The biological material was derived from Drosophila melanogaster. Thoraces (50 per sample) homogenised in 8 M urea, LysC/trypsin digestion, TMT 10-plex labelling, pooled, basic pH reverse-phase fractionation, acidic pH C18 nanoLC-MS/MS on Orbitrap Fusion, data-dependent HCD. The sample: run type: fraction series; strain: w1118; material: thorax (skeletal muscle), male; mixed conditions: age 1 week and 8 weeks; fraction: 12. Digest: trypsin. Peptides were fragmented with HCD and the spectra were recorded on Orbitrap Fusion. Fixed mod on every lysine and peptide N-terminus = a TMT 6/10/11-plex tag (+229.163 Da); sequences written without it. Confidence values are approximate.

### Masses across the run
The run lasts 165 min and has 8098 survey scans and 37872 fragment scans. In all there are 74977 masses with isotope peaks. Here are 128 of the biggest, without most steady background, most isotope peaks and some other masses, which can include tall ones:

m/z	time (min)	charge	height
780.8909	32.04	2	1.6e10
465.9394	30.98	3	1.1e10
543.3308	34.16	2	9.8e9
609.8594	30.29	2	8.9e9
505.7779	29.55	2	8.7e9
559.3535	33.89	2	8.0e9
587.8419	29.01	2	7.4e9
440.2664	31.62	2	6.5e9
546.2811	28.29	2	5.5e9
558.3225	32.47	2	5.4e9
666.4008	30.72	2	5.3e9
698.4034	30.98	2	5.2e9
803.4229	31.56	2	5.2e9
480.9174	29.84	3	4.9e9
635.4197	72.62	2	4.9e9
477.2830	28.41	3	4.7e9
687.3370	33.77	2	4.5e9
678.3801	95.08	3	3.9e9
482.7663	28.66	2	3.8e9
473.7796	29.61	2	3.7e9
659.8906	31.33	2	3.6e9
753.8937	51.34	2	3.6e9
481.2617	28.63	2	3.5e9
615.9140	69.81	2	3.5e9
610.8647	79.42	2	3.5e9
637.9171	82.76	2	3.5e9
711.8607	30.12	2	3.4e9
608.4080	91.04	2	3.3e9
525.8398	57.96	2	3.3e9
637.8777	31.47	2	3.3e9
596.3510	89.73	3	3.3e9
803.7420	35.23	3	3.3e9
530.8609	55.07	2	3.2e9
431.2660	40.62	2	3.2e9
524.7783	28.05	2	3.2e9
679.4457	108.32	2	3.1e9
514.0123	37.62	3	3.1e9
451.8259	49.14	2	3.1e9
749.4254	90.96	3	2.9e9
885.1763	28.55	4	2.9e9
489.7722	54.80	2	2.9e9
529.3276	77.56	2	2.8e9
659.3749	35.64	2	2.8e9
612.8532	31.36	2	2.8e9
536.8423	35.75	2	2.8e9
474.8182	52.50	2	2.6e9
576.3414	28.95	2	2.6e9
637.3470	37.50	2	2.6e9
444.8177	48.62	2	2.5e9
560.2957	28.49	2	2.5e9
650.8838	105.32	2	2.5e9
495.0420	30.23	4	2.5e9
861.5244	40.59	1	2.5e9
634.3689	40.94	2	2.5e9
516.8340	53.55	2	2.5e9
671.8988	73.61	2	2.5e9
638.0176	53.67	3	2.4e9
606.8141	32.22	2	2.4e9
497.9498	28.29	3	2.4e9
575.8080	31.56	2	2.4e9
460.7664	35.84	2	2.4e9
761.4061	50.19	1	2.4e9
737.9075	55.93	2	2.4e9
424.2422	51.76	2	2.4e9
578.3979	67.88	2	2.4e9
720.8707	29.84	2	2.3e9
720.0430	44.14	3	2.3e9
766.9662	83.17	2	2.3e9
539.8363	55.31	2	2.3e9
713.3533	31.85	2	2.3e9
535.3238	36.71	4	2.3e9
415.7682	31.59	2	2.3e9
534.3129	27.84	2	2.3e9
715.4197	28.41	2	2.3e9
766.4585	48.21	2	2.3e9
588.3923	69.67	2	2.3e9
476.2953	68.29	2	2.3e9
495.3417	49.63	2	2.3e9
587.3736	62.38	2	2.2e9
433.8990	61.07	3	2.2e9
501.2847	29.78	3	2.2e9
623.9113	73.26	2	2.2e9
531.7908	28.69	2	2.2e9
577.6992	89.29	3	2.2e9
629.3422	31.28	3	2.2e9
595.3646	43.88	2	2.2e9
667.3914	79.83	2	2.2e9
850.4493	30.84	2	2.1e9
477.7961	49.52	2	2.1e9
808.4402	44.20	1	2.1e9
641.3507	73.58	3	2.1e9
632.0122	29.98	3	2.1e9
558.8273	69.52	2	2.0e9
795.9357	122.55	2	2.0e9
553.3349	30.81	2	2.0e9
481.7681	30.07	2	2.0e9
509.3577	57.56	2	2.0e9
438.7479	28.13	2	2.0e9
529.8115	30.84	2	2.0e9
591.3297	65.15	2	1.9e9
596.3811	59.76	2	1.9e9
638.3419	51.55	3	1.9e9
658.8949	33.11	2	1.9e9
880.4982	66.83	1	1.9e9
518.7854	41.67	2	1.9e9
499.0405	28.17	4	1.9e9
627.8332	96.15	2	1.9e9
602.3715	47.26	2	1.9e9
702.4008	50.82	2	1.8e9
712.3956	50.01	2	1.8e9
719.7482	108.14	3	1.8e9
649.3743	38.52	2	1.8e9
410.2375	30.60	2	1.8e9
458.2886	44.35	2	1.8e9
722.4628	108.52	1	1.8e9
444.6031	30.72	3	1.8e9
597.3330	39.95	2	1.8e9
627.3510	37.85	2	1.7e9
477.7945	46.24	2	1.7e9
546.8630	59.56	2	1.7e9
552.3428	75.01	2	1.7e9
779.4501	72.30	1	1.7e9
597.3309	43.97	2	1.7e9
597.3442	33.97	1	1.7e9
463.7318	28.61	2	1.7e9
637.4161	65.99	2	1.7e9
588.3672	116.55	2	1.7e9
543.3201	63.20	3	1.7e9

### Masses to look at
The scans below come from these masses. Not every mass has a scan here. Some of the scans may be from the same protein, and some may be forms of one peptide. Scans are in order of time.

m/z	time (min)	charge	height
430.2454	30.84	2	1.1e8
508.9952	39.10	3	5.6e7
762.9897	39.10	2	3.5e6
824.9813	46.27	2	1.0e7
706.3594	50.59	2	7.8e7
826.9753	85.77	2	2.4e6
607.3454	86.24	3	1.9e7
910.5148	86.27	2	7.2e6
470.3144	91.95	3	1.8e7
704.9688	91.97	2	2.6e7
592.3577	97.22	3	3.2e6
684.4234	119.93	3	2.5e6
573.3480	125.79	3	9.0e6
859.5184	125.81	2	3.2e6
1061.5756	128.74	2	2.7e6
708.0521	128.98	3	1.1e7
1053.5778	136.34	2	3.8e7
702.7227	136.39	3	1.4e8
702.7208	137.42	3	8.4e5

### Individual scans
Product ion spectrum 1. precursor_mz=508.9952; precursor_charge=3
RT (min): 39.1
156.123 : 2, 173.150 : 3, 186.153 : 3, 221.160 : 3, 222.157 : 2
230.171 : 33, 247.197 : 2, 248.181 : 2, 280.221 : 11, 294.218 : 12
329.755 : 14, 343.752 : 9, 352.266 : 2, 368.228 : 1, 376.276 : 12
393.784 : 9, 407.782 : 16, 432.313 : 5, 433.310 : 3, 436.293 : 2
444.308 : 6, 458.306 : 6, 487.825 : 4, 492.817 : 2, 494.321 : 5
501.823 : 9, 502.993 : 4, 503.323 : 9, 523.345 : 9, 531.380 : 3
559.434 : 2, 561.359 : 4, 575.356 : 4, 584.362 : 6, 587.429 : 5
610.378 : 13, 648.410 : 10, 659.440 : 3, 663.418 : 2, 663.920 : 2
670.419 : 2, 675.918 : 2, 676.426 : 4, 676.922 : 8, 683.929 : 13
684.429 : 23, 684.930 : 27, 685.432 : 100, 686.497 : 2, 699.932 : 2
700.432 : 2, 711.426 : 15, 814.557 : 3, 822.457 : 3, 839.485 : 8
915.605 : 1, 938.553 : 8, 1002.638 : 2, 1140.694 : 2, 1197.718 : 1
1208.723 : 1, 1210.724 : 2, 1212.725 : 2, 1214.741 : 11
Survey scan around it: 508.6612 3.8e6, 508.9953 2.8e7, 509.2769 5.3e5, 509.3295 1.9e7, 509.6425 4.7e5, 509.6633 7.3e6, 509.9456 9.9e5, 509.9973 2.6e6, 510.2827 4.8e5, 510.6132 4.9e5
Fragment annotation:
- y1 +K, 376.276
- y2 +F, 523.345
- y3 +S, 610.378
- y4 +T, 711.426
- y5 +Q, 839.485
- y6 +V, 938.553
- b1 +K, 587.429
- b1(2+), 294.218
- b2 +V, 686.497
- b2(2+), 343.752
- b3 +Q, 814.557
- b3(2+), 407.782
- b4 +T, 915.605
- b4(2+), 458.306
- b5 +S, 1002.638
- b5(2+), 501.823
- b6(2+) +F, 575.356
- y5-NH3, 822.457
- b5-H2O(2+), 492.817
- a1, 559.434
- precursor-H2O(3+), 502.993
- precursor-NH3(3+), 503.323
- whole tag, 230.171
ID: KVQTSFK [99%]
From: GM03767p (mRpL12, Q9VSR5)

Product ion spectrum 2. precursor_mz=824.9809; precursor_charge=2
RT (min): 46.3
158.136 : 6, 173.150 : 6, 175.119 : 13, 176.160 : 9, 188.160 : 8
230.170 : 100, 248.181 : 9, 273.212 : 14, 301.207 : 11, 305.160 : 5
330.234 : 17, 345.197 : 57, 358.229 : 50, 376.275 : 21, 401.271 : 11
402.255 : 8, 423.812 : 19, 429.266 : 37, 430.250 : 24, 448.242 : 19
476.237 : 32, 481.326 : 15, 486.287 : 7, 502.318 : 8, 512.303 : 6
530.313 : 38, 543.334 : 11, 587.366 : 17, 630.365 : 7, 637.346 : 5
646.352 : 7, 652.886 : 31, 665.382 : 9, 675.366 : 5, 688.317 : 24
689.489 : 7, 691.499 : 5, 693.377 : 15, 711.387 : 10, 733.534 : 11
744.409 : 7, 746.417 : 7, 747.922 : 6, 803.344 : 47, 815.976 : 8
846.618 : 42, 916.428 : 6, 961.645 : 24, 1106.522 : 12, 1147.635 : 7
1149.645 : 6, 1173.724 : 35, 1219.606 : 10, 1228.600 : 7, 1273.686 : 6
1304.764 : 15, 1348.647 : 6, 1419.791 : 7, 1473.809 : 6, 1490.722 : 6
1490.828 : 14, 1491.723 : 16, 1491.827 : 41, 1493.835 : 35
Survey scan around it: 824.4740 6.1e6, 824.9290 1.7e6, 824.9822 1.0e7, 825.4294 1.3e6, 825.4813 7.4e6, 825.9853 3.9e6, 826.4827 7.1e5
Fragment annotation:
- y1 +K, 376.275
- y2 +K, 733.534
- y3 +L, 846.618
- y4 +D, 961.645
- y4(2+), 481.326
- y6 +PD, 1173.724
- y6(2+), 587.366
- y7 +M, 1304.764
- y7(2+), 652.886
- b1 +D, 345.197
- b2 +M, 476.237
- b4 +PD, 688.317
- b5 +D, 803.344
- b6 +L, 916.428
- b7 +K, 1273.686
- b7(2+), 637.346
- a2, 448.242
- precursor-H2O(2+), 815.976
- whole tag, 230.170
ID: DMPDDLKK [99%]
From: Sodium/potassium-transporting ATPase subunit beta-1 (nrv1, Q24046)

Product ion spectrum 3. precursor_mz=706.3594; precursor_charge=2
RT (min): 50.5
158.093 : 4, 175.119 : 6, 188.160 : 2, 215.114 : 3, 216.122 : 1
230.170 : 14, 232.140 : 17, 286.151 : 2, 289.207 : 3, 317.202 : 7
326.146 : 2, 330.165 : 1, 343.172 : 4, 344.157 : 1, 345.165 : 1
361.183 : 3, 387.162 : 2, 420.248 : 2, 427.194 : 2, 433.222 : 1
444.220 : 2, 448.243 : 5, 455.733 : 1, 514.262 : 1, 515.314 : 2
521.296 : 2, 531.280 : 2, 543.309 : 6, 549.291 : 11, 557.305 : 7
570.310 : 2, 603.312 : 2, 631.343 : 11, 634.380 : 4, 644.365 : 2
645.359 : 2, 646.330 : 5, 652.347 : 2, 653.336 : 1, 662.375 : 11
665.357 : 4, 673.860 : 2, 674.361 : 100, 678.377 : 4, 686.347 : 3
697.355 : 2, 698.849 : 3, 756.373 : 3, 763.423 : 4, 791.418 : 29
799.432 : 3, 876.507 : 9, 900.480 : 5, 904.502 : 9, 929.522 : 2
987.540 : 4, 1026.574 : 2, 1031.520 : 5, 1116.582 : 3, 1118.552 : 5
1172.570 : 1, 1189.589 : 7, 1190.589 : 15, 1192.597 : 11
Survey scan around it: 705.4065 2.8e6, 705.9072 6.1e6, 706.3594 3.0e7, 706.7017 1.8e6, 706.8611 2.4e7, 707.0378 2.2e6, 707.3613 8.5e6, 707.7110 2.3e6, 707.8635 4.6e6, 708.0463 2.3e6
Fragment annotation:
- y1 +R, 175.119
- y2 +G, 232.140
- y3 +E, 361.183
- b1 +S, 317.202
- b2 +M, 448.243
- b3 +T, 549.291
- b4 +I, 662.375
- b5 +E, 791.418
- b6 +I, 904.502
- y1-NH3, 158.093
- y2-NH3, 215.114
- y3-H2O, 343.172
- y3-NH3, 344.157
- y4-CH4SO, 444.220
- y5-CH4SO, 557.305
- y6-CH4SO, 686.347
- y7-CH4SO, 799.432
- y8-CH4SO, 900.480
- y9-CH4SO, 1031.520
- b3-H2O, 531.280
- b4-H2O, 644.365
- b7-CH4SO, 987.540
- b8-CH4SO, 1116.582
- a1, 289.207
- a2, 420.248
- a3, 521.296
- a4, 634.380
- a5, 763.423
- a6, 876.507
- precursor-CH4SO(2+), 674.361
- precursor-H2O(2+), 697.355
- whole tag, 230.170
ID: SMTIEIM[Oxidation]EGR [99%]
From: Succinate dehydrogenase [ubiquinone] flavoprotein subunit, mitochondrial (SdhA, Q94523)

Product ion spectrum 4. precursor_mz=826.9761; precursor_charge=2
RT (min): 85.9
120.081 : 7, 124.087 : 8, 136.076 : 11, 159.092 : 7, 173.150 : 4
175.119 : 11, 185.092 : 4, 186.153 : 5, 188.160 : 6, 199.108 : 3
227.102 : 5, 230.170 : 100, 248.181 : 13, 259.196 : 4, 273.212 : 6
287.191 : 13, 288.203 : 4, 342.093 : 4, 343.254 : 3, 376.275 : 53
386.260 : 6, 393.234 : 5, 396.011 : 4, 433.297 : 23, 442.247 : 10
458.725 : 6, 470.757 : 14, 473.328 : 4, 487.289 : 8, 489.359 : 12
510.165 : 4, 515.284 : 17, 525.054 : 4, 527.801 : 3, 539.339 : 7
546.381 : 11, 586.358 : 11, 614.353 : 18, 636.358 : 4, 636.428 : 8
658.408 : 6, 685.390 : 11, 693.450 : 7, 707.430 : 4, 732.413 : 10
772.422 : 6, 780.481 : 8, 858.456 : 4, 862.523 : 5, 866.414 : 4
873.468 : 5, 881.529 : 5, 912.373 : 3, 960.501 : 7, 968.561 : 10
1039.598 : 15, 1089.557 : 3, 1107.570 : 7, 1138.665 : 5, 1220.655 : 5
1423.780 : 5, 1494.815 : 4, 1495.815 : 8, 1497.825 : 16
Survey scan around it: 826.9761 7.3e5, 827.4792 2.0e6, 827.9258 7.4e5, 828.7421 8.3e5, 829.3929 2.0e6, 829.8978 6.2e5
Fragment annotation:
- y1 +K, 376.275
- y2 +G, 433.297
- y3 +L, 546.381
- y4 +F, 693.450
- y5 +S, 780.481
- y6 +T, 881.529
- y7 +S, 968.561
- y8 +A, 1039.598
- y9 +V, 1138.665
- b1 +G, 287.191
- b3 +PM, 515.284
- b4 +V, 614.353
- b5 +A, 685.390
- b6 +S, 772.422
- b7 +T, 873.468
- b8 +S, 960.501
- b9 +F, 1107.570
- b10 +L, 1220.655
- b9-H2O, 1089.557
- a1, 259.196
- a3, 487.289
- a4, 586.358
- immonium F, 120.081
- whole tag, 230.170
ID: GPMVASTSFLGK [99%]
From: Large ribosomal subunit protein mL39 (mRpL39, Q9VUJ0)

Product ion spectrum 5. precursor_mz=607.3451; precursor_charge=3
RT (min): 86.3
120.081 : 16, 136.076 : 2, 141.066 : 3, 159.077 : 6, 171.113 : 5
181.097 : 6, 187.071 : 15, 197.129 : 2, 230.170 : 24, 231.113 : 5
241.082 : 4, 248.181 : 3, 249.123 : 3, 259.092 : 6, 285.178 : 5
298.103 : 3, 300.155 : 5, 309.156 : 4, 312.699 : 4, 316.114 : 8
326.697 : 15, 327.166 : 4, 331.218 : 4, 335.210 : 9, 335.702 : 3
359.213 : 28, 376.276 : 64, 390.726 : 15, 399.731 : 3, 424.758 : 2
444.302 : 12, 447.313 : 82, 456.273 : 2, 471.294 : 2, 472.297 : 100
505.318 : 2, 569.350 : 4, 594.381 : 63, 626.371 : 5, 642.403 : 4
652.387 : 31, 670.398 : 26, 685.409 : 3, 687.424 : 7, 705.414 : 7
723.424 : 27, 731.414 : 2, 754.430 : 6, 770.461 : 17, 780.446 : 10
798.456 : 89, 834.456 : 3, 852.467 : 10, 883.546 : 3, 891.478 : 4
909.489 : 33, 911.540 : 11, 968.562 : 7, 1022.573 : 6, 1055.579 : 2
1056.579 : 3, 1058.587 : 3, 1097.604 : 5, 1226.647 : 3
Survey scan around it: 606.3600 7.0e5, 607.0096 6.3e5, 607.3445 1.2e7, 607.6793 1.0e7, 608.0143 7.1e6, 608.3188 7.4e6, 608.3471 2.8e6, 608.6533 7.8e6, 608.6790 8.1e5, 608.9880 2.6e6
Fragment annotation:
- y1 +K, 376.276
- y2 +A, 447.313
- y3 +F, 594.381
- y4 +E, 723.424
- y5 +E, 852.467
- y6 +G, 909.489
- y7 +I, 1022.573
- y11(2+), 731.414
- b1 +E, 359.213
- b2 +I, 472.297
- b3 +P, 569.350
- b4 +T, 670.398
- b5 +Q, 798.456
- b6 +I, 911.540
- b7 +G, 968.562
- b8 +E, 1097.604
- b9 +E, 1226.647
- y4-H2O, 705.414
- y5-H2O, 834.456
- y6-H2O, 891.478
- b4-H2O, 652.387
- b5-H2O, 780.446
- a1, 331.218
- a2, 444.302
- a4, 642.403
- a5, 770.461
- a6, 883.546
- int. GE-CO, 159.077
- int. IG, 171.113
- int. GE, 187.071
- int. EE-H2O, 241.082
- int. EE, 259.092
- int. GEE-H2O, 298.103
- int. IGE, 300.155
- int. PTQ-H2O, 309.156
- int. GEE, 316.114
- int. PTQ, 327.166
- immonium F, 120.081
- whole tag, 230.170
ID: EIPTQIGEEFAK [99%]
From: Ras-related protein Rab-30 (Rab30, Q9VM50)

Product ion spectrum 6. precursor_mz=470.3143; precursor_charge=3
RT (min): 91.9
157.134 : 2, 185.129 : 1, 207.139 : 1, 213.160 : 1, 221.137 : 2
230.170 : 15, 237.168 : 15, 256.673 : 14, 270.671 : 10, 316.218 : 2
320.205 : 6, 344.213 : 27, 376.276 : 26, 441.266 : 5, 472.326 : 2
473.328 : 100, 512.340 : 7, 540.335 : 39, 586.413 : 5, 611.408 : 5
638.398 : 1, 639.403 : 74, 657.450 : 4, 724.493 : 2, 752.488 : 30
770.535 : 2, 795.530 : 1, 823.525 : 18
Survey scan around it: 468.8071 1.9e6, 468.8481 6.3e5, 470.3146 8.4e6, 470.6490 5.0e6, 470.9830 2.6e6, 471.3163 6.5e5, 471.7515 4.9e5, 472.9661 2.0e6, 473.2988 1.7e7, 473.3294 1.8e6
Fragment annotation:
- y1 +K, 376.276
- y2 +P, 473.328
- y2(2+), 237.168
- y3 +L, 586.413
- y4 +A, 657.450
- y5 +L, 770.535
- b1 +N, 344.213
- b2 +P, 441.266
- b3 +V, 540.335
- b4 +V, 639.403
- b5 +L, 752.488
- b6 +A, 823.525
- a1, 316.218
- a3, 512.340
- a4, 611.408
- a5, 724.493
- a6, 795.530
- int. LA-CO, 157.134
- int. LA, 185.129
- int. VL, 213.160
- whole tag, 230.170
ID: NPVVLALPK [99%]
From: Delta-aminolevulinic acid dehydratase (Pbgs, Q9VTV9)

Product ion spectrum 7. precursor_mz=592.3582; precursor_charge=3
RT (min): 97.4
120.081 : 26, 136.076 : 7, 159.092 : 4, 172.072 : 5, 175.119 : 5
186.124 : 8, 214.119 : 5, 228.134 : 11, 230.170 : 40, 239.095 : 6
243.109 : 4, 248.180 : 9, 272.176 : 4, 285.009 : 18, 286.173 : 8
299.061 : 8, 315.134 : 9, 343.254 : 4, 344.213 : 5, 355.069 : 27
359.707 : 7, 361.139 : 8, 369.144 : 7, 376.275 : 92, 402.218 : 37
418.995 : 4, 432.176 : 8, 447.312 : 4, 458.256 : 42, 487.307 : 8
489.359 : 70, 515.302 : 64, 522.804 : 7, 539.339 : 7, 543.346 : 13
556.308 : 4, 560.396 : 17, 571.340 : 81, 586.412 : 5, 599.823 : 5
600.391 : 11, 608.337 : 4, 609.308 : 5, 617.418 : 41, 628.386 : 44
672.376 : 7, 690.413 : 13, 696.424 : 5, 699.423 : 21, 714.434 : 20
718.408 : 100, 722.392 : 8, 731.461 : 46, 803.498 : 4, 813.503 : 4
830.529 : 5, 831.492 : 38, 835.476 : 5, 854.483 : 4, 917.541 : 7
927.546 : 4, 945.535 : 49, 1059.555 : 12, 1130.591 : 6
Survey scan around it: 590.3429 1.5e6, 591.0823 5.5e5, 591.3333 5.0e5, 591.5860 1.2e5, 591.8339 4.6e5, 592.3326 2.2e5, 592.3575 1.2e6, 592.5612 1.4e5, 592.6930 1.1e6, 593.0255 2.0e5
Fragment annotation:
- y1 +K, 376.275
- y2 +L, 489.359
- y3 +A, 560.396
- y4 +G, 617.418
- y5 +N, 731.461
- y6 +V, 830.529
- b1 +N, 344.213
- b2 +N, 458.256
- b3 +L, 571.340
- b4 +F, 718.408
- b5 +L, 831.492
- b6 +N, 945.535
- y4-NH3, 600.391
- y5-NH3, 714.434
- y6-NH3, 813.503
- y7-NH3, 927.546
- a3, 543.346
- a4, 690.413
- a5, 803.498
- a6, 917.541
- int. NG, 172.072
- int. NV-CO, 186.124
- int. NV, 214.119
- int. NL, 228.134
- int. NGA, 243.109
- immonium F, 120.081
- whole tag, 230.170
ID: NNLFLNVNGALK [99%]
From: Antares, isoform B (antr, A0A0B4K7N3)

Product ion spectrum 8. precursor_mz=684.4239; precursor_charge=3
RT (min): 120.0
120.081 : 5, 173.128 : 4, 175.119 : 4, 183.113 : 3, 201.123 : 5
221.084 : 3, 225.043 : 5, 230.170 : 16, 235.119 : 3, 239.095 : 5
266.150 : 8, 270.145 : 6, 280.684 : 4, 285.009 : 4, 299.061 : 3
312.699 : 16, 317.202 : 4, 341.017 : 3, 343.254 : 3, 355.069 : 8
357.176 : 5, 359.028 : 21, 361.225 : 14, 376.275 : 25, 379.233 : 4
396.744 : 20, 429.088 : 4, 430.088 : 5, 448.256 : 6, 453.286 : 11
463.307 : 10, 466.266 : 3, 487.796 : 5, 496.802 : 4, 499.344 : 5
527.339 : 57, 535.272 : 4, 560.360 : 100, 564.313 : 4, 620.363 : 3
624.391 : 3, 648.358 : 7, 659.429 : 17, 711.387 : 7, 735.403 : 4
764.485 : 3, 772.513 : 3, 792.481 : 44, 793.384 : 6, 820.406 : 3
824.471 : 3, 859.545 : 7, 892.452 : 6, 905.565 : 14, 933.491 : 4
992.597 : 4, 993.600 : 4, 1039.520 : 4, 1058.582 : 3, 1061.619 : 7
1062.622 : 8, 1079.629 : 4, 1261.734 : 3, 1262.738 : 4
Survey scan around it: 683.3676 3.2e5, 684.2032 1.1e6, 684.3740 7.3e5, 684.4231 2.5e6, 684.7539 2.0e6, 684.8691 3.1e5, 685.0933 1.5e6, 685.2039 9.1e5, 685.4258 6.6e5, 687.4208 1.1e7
Fragment annotation:
- y1 +K, 376.275
- y2 +S, 463.307
- y3 +P, 560.360
- y3(2+), 280.684
- y4 +V, 659.429
- y5 +L, 772.513
- y6 +S, 859.545
- b1 +S, 317.202
- b3 +PL, 527.339
- b4 +P, 624.391
- b6 +PA, 792.481
- b7 +I, 905.565
- b8 +S, 992.597
- b9 +S, 1079.629
- b9-H2O, 1061.619
- b11-H2O, 1261.734
- a3, 499.344
- a6, 764.485
- int. IS-CO, 173.128
- int. IS-H2O, 183.113
- int. IS, 201.123
- int. PPA, 266.150
- int. LPPA, 379.233
- int. PPAIS, 466.266
- whole tag, 230.170
- b8 M+1, 993.600
- b9-H2O M+1, 1062.622
ID: SPLPPAISSISLVPSK [99%]
From: Tyrosine-protein phosphatase corkscrew (csw, P29349)

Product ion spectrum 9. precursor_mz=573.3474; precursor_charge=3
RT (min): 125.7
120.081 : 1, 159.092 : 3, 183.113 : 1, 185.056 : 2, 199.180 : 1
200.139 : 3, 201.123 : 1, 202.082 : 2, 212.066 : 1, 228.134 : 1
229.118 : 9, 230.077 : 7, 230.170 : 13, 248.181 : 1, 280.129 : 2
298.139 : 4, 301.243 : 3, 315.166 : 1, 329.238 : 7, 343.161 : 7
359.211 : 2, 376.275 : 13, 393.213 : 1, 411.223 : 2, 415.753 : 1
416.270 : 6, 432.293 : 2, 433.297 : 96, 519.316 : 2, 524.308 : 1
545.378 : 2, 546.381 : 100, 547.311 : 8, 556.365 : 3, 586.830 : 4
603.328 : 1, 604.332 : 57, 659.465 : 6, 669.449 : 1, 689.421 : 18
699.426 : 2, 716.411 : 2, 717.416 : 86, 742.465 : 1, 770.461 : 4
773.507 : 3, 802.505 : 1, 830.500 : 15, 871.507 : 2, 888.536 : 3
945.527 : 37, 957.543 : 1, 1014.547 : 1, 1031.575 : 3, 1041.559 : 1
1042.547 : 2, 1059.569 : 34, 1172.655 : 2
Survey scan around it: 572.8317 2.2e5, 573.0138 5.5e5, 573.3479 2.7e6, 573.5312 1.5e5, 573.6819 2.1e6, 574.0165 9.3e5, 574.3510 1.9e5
Fragment annotation:
- y1 +K, 376.275
- y2 +G, 433.297
- y3 +I, 546.381
- y4 +I, 659.465
- y5 +N, 773.507
- y6 +D, 888.536
- b1 +V, 329.238
- b2 +S, 416.270
- b3 +M, 547.311
- b4 +G, 604.332
- b5 +I, 717.416
- b6 +I, 830.500
- b7 +D, 945.527
- b8 +N, 1059.569
- b9 +I, 1172.655
- y6-NH3, 871.507
- b8-H2O, 1041.559
- b8-NH3, 1042.547
- a1, 301.243
- a3, 519.316
- a5, 689.421
- a6, 802.505
- a8, 1031.575
- int. NI-CO, 200.139
- int. ID-CO, 201.123
- int. DN-CO, 202.082
- int. NI, 228.134
- int. ID, 229.118
- int. DN, 230.077
- int. IDN, 343.161
- whole tag, 230.170
ID: VSMGIIDNIIGK [99%]
From: ATP-binding cassette sub-family D member 3 (Abcd3, Q9VWC8)

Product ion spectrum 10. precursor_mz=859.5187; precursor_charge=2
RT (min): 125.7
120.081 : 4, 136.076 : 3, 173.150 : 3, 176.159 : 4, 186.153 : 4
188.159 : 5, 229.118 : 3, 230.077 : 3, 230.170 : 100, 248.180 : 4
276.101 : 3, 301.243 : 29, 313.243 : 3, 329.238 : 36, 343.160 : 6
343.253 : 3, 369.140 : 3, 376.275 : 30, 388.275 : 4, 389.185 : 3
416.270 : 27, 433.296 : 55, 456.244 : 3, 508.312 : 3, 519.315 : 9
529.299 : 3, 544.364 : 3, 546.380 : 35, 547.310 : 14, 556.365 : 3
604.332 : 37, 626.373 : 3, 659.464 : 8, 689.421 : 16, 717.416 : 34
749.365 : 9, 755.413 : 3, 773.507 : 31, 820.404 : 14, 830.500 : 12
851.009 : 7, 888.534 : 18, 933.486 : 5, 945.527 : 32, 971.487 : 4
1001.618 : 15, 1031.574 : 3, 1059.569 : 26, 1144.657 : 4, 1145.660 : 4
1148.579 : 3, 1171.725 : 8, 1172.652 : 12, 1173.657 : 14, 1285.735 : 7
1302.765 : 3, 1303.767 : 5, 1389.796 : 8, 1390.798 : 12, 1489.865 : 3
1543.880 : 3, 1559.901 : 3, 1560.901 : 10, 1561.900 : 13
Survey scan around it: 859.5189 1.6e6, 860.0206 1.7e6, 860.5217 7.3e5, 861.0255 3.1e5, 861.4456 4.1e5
The same neutral mass as scan 9, in a different charge state and at about the same time. Recurring here: that scan's b8, b9, y1, y2, y3, y4, y5 and y6.
Fragment annotation:
- y1 +K, 376.275
- y2 +G, 433.296
- y3 +I, 546.380
- y4 +I, 659.464
- y5 +N, 773.507
- y6 +D, 888.534
- y7 +I, 1001.618
- y9 +GI, 1171.725
- y10 +M, 1302.765
- y11 +S, 1389.796
- b1 +V, 329.238
- b2 +S, 416.270
- b3 +M, 547.310
- b4 +G, 604.332
- b5 +I, 717.416
- b6 +I, 830.500
- b7 +D, 945.527
- b8 +N, 1059.569
- b9 +I, 1172.652
- b10 +I, 1285.735
- b3-H2O, 529.299
- a1, 301.243
- a2, 388.275
- a3, 519.315
- a5, 689.421
- a8, 1031.574
- a9, 1144.657
- precursor-NH3(2+), 851.009
- int. ID, 229.118
- int. DN, 230.077
- int. SMG, 276.101
- int. IDN, 343.160
- int. SMGI, 389.185
- int. IIDN, 456.244
- whole tag, 230.170
- a9 M+1, 1145.660
- b9 M+1, 1173.657
- y11 M+1, 1390.798
ID: VSMGIIDNIIGK [99%]
From: ATP-binding cassette sub-family D member 3 (Abcd3, Q9VWC8)

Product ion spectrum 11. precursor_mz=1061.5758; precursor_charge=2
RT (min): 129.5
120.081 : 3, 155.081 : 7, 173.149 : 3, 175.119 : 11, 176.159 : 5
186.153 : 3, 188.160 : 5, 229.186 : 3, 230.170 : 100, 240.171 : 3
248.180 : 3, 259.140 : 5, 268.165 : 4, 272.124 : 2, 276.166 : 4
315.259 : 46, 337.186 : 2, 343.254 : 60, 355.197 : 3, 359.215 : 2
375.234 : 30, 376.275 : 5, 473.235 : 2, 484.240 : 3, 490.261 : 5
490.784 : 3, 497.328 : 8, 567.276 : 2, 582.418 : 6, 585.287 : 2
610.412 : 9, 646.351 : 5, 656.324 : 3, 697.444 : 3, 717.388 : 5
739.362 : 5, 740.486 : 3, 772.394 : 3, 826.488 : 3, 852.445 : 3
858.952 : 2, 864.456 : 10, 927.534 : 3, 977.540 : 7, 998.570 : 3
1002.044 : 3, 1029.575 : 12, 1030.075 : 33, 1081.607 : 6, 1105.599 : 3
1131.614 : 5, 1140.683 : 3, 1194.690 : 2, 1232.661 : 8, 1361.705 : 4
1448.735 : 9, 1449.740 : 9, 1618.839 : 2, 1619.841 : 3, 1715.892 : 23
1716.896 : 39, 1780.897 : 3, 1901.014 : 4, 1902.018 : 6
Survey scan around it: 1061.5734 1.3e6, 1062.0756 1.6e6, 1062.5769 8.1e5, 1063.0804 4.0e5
Fragment annotation:
- y1 +R, 175.119
- y2 +T, 276.166
- y3 +V, 375.234
- y4 +D, 490.261
- y6 +GV, 646.351
- y7 +A, 717.388
- y8 +F, 864.456
- y9 +I, 977.540
- b1 +L, 343.254
- b3 +PG, 497.328
- b4 +I, 610.412
- b5 +S, 697.444
- b6 +E, 826.488
- b7 +T, 927.534
- b8 +A, 998.570
- y2-NH3, 259.140
- y4-NH3, 473.235
- y11-CH4SO, 1131.614
- y12-CH4SO, 1232.661
- y13-CH4SO, 1361.705
- y14-CH4SO, 1448.735
- y16-CH4SO, 1618.839
- y17-CH4SO, 1715.892
- b9-CH4SO, 1081.607
- b10-CH4SO, 1194.690
- a1, 315.259
- a4, 582.418
- precursor-CH4SO(2+), 1029.575
- int. PGI, 268.165
- int. GVD, 272.124
- int. PGIS, 355.197
- int. PGISE, 484.240
- int. PGISET, 585.287
- immonium F, 120.081
- whole tag, 230.170
- y14-CH4SO M+1, 1449.740
- y16-CH4SO M+1, 1619.841
- y17-CH4SO M+1, 1716.896
ID: LPGISETAM[Oxidation]IFAGVDVTR [99%]
From: Succinate dehydrogenase [ubiquinone] flavoprotein subunit, mitochondrial (SdhA, Q94523)

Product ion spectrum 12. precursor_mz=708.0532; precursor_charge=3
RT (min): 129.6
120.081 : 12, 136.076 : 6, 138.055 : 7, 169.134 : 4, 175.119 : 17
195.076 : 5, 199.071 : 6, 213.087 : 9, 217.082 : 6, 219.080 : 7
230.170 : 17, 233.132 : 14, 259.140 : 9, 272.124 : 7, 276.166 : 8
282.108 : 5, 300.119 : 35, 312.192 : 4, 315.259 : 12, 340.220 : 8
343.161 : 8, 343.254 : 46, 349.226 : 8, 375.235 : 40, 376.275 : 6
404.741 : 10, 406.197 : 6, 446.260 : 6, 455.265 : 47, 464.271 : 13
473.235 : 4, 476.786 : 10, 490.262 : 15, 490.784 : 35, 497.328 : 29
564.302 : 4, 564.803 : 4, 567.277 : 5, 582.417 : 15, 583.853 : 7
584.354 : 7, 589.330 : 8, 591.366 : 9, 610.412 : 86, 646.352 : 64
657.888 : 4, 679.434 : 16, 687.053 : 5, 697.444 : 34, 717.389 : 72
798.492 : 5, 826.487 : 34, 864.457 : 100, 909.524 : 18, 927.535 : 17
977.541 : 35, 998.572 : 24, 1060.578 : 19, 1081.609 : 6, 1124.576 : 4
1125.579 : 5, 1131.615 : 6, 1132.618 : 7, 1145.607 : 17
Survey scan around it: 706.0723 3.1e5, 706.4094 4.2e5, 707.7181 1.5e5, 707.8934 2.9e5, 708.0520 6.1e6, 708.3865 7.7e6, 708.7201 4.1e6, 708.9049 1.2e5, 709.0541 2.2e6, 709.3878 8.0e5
The same neutral mass as scan 11, at another charge and at about the same time. Recurring here: that scan's y1, y2, y3, y4, y6, y7, y8 and y9.
Fragment annotation:
- y1 +R, 175.119
- y2 +T, 276.166
- y3 +V, 375.235
- y4 +D, 490.262
- y5 +V, 589.330
- y6 +G, 646.352
- y7 +A, 717.389
- y8 +F, 864.457
- y9 +I, 977.541
- y10 +M[Oxidation], 1124.576
- b1 +L, 343.254
- b3 +PG, 497.328
- b4 +I, 610.412
- b5 +S, 697.444
- b6 +E, 826.487
- b7 +T, 927.535
- b8 +A, 998.572
- b9 +M[Oxidation], 1145.607
- y2-NH3, 259.140
- y4-NH3, 473.235
- y10-CH4SO, 1060.578
- y11-CH4SO, 1131.615
- b5-H2O, 679.434
- b7-H2O, 909.524
- b9-CH4SO, 1081.609
- a1, 315.259
- a4, 582.417
- a6, 798.492
- int. SE-H2O, 199.071
- int. SE, 217.082
- int. AM[Oxidation], 219.080
- int. GVD, 272.124
- int. AGVD, 343.161
- immonium F, 120.081
- whole tag, 230.170
- y10 M+1, 1125.579
- y11-CH4SO M+1, 1132.618
ID: LPGISETAM[Oxidation]IFAGVDVTR [99%]
From: Succinate dehydrogenase [ubiquinone] flavoprotein subunit, mitochondrial (SdhA, Q94523)

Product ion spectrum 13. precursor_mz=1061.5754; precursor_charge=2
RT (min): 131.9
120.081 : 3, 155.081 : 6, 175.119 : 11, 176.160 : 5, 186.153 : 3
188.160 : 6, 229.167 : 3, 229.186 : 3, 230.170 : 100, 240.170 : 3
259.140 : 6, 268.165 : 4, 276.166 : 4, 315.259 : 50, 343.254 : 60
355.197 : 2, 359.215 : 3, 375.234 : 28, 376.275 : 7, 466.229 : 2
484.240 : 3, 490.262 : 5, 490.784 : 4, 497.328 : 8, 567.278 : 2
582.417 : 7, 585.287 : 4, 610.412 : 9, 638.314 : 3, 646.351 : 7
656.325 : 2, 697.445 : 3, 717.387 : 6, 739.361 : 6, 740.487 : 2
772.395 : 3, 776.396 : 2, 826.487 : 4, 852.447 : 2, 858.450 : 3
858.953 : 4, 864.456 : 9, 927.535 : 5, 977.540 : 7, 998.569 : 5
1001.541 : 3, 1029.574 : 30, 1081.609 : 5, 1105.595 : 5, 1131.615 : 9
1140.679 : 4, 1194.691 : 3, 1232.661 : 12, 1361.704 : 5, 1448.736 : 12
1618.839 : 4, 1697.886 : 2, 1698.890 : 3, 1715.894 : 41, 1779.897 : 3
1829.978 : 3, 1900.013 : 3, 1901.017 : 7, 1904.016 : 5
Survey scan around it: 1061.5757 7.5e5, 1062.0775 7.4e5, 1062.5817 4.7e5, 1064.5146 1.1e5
Same precursor as scan 11, but 2 min later. Recurring here: scan 11's y1, y2, y3, y4, y6, y7, y8 and y9.
Fragment annotation:
- y1 +R, 175.119
- y2 +T, 276.166
- y3 +V, 375.234
- y4 +D, 490.262
- y6 +GV, 646.351
- y7 +A, 717.387
- y8 +F, 864.456
- y9 +I, 977.540
- y17, 1779.897
- b1 +L, 343.254
- b3 +PG, 497.328
- b4 +I, 610.412
- b5 +S, 697.445
- b6 +E, 826.487
- b7 +T, 927.535
- b8 +A, 998.569
- y2-NH3, 259.140
- y11-CH4SO, 1131.615
- y12-CH4SO, 1232.661
- y13-CH4SO, 1361.704
- y14-CH4SO, 1448.736
- y16-CH4SO, 1618.839
- y17-CH4SO, 1715.894
- b9-CH4SO, 1081.609
- b10-CH4SO, 1194.691
- a1, 315.259
- a4, 582.417
- precursor-CH4SO(2+), 1029.574
- int. PGI, 268.165
- int. PGIS, 355.197
- int. PGISE, 484.240
- int. PGISET, 585.287
- immonium F, 120.081
- whole tag, 230.170
ID: LPGISETAM[Oxidation]IFAGVDVTR [99%]
From: Succinate dehydrogenase [ubiquinone] flavoprotein subunit, mitochondrial (SdhA, Q94523)

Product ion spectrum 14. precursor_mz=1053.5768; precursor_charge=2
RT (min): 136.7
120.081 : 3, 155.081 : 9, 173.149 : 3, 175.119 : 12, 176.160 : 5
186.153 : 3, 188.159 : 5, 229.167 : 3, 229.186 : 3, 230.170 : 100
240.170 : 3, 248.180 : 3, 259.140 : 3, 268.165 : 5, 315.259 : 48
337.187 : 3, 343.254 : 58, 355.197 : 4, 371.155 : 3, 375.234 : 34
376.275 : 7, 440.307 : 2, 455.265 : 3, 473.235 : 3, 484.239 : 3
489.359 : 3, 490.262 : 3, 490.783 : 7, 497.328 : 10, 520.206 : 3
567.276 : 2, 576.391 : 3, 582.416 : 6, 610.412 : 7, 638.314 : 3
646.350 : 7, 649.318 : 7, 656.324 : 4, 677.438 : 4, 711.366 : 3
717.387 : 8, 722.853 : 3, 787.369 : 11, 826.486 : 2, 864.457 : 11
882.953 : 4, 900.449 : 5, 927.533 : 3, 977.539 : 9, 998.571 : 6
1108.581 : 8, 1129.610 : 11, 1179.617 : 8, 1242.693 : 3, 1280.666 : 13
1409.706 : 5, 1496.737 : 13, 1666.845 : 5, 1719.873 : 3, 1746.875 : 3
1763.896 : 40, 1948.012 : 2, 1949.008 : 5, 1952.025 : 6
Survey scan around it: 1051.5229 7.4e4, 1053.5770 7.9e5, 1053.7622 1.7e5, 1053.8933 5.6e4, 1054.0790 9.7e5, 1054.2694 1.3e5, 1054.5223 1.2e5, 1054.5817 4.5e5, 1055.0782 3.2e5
Relative to scan 13, the neutral mass is about 16.00 Da lighter. Shared peaks include that scan's b8, y1, y3, y4, y6, y7, y8 and y9. Moved by the same mass: scan 13's y17 to 1763.896.
Fragment annotation:
- y1 +R, 175.119
- y3 +VT, 375.234
- y4 +D, 490.262
- y6 +GV, 646.350
- y7 +A, 717.387
- y8 +F, 864.457
- y9 +I, 977.539
- y10 +M, 1108.581
- y11 +A, 1179.617
- y12 +T, 1280.666
- y13 +E, 1409.706
- y14 +S, 1496.737
- y16 +GI, 1666.845
- y17 +P, 1763.896
- b1 +L, 343.254
- b2 +P, 440.307
- b3 +G, 497.328
- b4 +I, 610.412
- b6 +SE, 826.486
- b7 +T, 927.533
- b8 +A, 998.571
- b9 +M, 1129.610
- b10 +I, 1242.693
- y2-NH3, 259.140
- y4-NH3, 473.235
- y17-NH3, 1746.875
- a1, 315.259
- a4, 582.416
- int. PG, 155.081
- int. PGI, 268.165
- int. PGIS, 355.197
- int. PGISE, 484.239
- immonium F, 120.081
- whole tag, 230.170
ID: LPGISETAMIFAGVDVTR [99%]
From: Succinate dehydrogenase [ubiquinone] flavoprotein subunit, mitochondrial (SdhA, Q94523)

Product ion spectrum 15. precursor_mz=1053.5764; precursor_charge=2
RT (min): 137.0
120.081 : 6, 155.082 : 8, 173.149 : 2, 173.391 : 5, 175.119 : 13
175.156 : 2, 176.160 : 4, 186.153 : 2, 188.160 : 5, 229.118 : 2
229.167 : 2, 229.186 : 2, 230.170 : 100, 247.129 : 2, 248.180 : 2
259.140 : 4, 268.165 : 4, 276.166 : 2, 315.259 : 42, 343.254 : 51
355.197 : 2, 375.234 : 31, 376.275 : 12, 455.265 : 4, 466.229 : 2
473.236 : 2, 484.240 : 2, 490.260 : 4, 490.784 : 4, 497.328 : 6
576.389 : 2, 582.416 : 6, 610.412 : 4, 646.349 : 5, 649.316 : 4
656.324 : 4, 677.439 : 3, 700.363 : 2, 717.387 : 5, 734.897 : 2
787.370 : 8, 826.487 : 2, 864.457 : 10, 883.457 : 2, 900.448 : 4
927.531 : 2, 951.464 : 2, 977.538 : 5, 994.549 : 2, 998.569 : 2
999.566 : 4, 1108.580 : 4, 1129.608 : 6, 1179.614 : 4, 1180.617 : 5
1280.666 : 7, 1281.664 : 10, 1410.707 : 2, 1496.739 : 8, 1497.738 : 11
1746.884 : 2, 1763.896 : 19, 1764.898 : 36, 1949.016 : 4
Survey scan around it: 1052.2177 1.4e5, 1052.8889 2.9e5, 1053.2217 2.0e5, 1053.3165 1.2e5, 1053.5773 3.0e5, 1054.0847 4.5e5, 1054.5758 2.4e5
The same precursor as scan 14 and at about the same time. Shared peaks include that scan's y7, y8, y9, y10, y11, y12, y14 and y17.
Fragment annotation:
- y1 +R, 175.119
- y2 +T, 276.166
- y3 +V, 375.234
- y4 +D, 490.260
- y6 +GV, 646.349
- y7 +A, 717.387
- y8 +F, 864.457
- y9 +I, 977.538
- y10 +M, 1108.580
- y11 +A, 1179.614
- y12 +T, 1280.666
- y14 +SE, 1496.739
- y17 +PGI, 1763.896
- b1 +L, 343.254
- b3 +PG, 497.328
- b4 +I, 610.412
- b6 +SE, 826.487
- b7 +T, 927.531
- b8 +A, 998.569
- b9 +M, 1129.608
- y2-NH3, 259.140
- y4-NH3, 473.236
- y7-NH3, 700.363
- y17-NH3, 1746.884
- a1, 315.259
- a4, 582.416
- int. PG, 155.082
- int. PGI, 268.165
- int. PGIS, 355.197
- int. PGISE, 484.240
- immonium F, 120.081
- whole tag, 230.170
- y11 M+1, 1180.617
- y12 M+1, 1281.664
- y14 M+1, 1497.738
- y17 M+1, 1764.898
ID: LPGISETAMIFAGVDVTR [99%]
From: Succinate dehydrogenase [ubiquinone] flavoprotein subunit, mitochondrial (SdhA, Q94523)

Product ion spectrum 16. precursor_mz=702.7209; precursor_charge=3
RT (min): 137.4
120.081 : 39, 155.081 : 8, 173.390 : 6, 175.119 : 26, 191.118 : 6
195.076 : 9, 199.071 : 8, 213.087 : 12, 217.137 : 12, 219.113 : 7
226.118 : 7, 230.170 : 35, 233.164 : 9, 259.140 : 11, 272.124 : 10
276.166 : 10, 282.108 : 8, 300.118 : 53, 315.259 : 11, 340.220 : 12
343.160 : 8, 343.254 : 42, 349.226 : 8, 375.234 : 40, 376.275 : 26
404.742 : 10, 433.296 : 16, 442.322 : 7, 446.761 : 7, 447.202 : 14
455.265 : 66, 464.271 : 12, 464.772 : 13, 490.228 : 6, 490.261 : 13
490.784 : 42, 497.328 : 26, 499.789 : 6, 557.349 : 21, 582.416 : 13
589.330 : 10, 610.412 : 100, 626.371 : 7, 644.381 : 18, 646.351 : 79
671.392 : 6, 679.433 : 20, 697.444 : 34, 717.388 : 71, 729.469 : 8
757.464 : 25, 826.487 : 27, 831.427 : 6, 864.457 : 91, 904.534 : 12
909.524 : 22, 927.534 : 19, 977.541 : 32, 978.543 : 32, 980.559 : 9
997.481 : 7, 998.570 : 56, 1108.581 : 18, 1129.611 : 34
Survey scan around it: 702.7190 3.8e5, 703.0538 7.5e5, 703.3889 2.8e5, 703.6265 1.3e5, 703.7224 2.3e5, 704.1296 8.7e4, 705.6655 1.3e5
The same neutral mass as scan 14, at another charge. Recurring here: scan 14's y1, y3, y4, y6, y7, y8, y9 and y10.
Fragment annotation:
- y1 +R, 175.119
- y2 +T, 276.166
- y3 +V, 375.234
- y4 +D, 490.261
- y5 +V, 589.330
- y6 +G, 646.351
- y7 +A, 717.388
- y8 +F, 864.457
- y9 +I, 977.541
- y10 +M, 1108.581
- b1 +L, 343.254
- b3 +PG, 497.328
- b4 +I, 610.412
- b5 +S, 697.444
- b6 +E, 826.487
- b7 +T, 927.534
- b8 +A, 998.570
- b9 +M, 1129.611
- y2-NH3, 259.140
- b5-H2O, 679.433
- b7-H2O, 909.524
- b8-H2O, 980.559
- a1, 315.259
- a4, 582.416
- int. PG, 155.081
- int. FA-CO, 191.118
- int. FA, 219.113
- int. GVD, 272.124
- int. AGVD, 343.160
- immonium F, 120.081
- whole tag, 230.170
- y9 M+1, 978.543
ID: LPGISETAMIFAGVDVTR [99%]
From: Succinate dehydrogenase [ubiquinone] flavoprotein subunit, mitochondrial (SdhA, Q94523)

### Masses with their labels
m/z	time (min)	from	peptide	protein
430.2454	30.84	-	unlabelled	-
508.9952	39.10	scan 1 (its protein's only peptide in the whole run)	KVQTSFK	mRpL12 (rests on one peptide)
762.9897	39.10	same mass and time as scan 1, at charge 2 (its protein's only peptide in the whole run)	KVQTSFK	mRpL12 (rests on one peptide)
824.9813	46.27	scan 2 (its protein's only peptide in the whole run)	DMPDDLKK	nrv1 (rests on one peptide)
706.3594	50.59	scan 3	SMTIEIM[Oxidation]EGR	SdhA
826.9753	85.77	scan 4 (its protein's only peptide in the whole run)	GPMVASTSFLGK	mRpL39 (rests on one peptide)
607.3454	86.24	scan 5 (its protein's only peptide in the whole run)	EIPTQIGEEFAK	Rab30 (rests on one peptide)
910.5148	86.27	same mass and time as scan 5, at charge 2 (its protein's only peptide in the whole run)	EIPTQIGEEFAK	Rab30 (rests on one peptide)
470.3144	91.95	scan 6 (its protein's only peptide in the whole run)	NPVVLALPK	Pbgs (rests on one peptide)
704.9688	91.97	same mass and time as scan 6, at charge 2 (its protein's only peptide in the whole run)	NPVVLALPK	Pbgs (rests on one peptide)
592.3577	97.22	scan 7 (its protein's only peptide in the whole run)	NNLFLNVNGALK	antr (rests on one peptide)
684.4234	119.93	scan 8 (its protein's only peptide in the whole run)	SPLPPAISSISLVPSK	csw (rests on one peptide)
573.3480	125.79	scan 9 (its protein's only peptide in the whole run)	VSMGIIDNIIGK	Abcd3 (rests on one peptide)
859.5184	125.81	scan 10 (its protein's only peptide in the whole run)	VSMGIIDNIIGK	Abcd3 (rests on one peptide)
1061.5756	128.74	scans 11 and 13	LPGISETAM[Oxidation]IFAGVDVTR	SdhA
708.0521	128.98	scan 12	LPGISETAM[Oxidation]IFAGVDVTR	SdhA
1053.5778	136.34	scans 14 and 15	LPGISETAMIFAGVDVTR	SdhA
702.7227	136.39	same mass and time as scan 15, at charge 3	LPGISETAMIFAGVDVTR	SdhA
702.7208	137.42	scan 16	LPGISETAMIFAGVDVTR	SdhA

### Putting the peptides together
- Scans 3, 11, 12, 13, 14, 15 and 16: 2 peptides of Succinate dehydrogenase [ubiquinone] flavoprotein subunit, mitochondrial (SdhA, Q94523). These scans cover residues 343-352 and 377-394 of its 661 residues.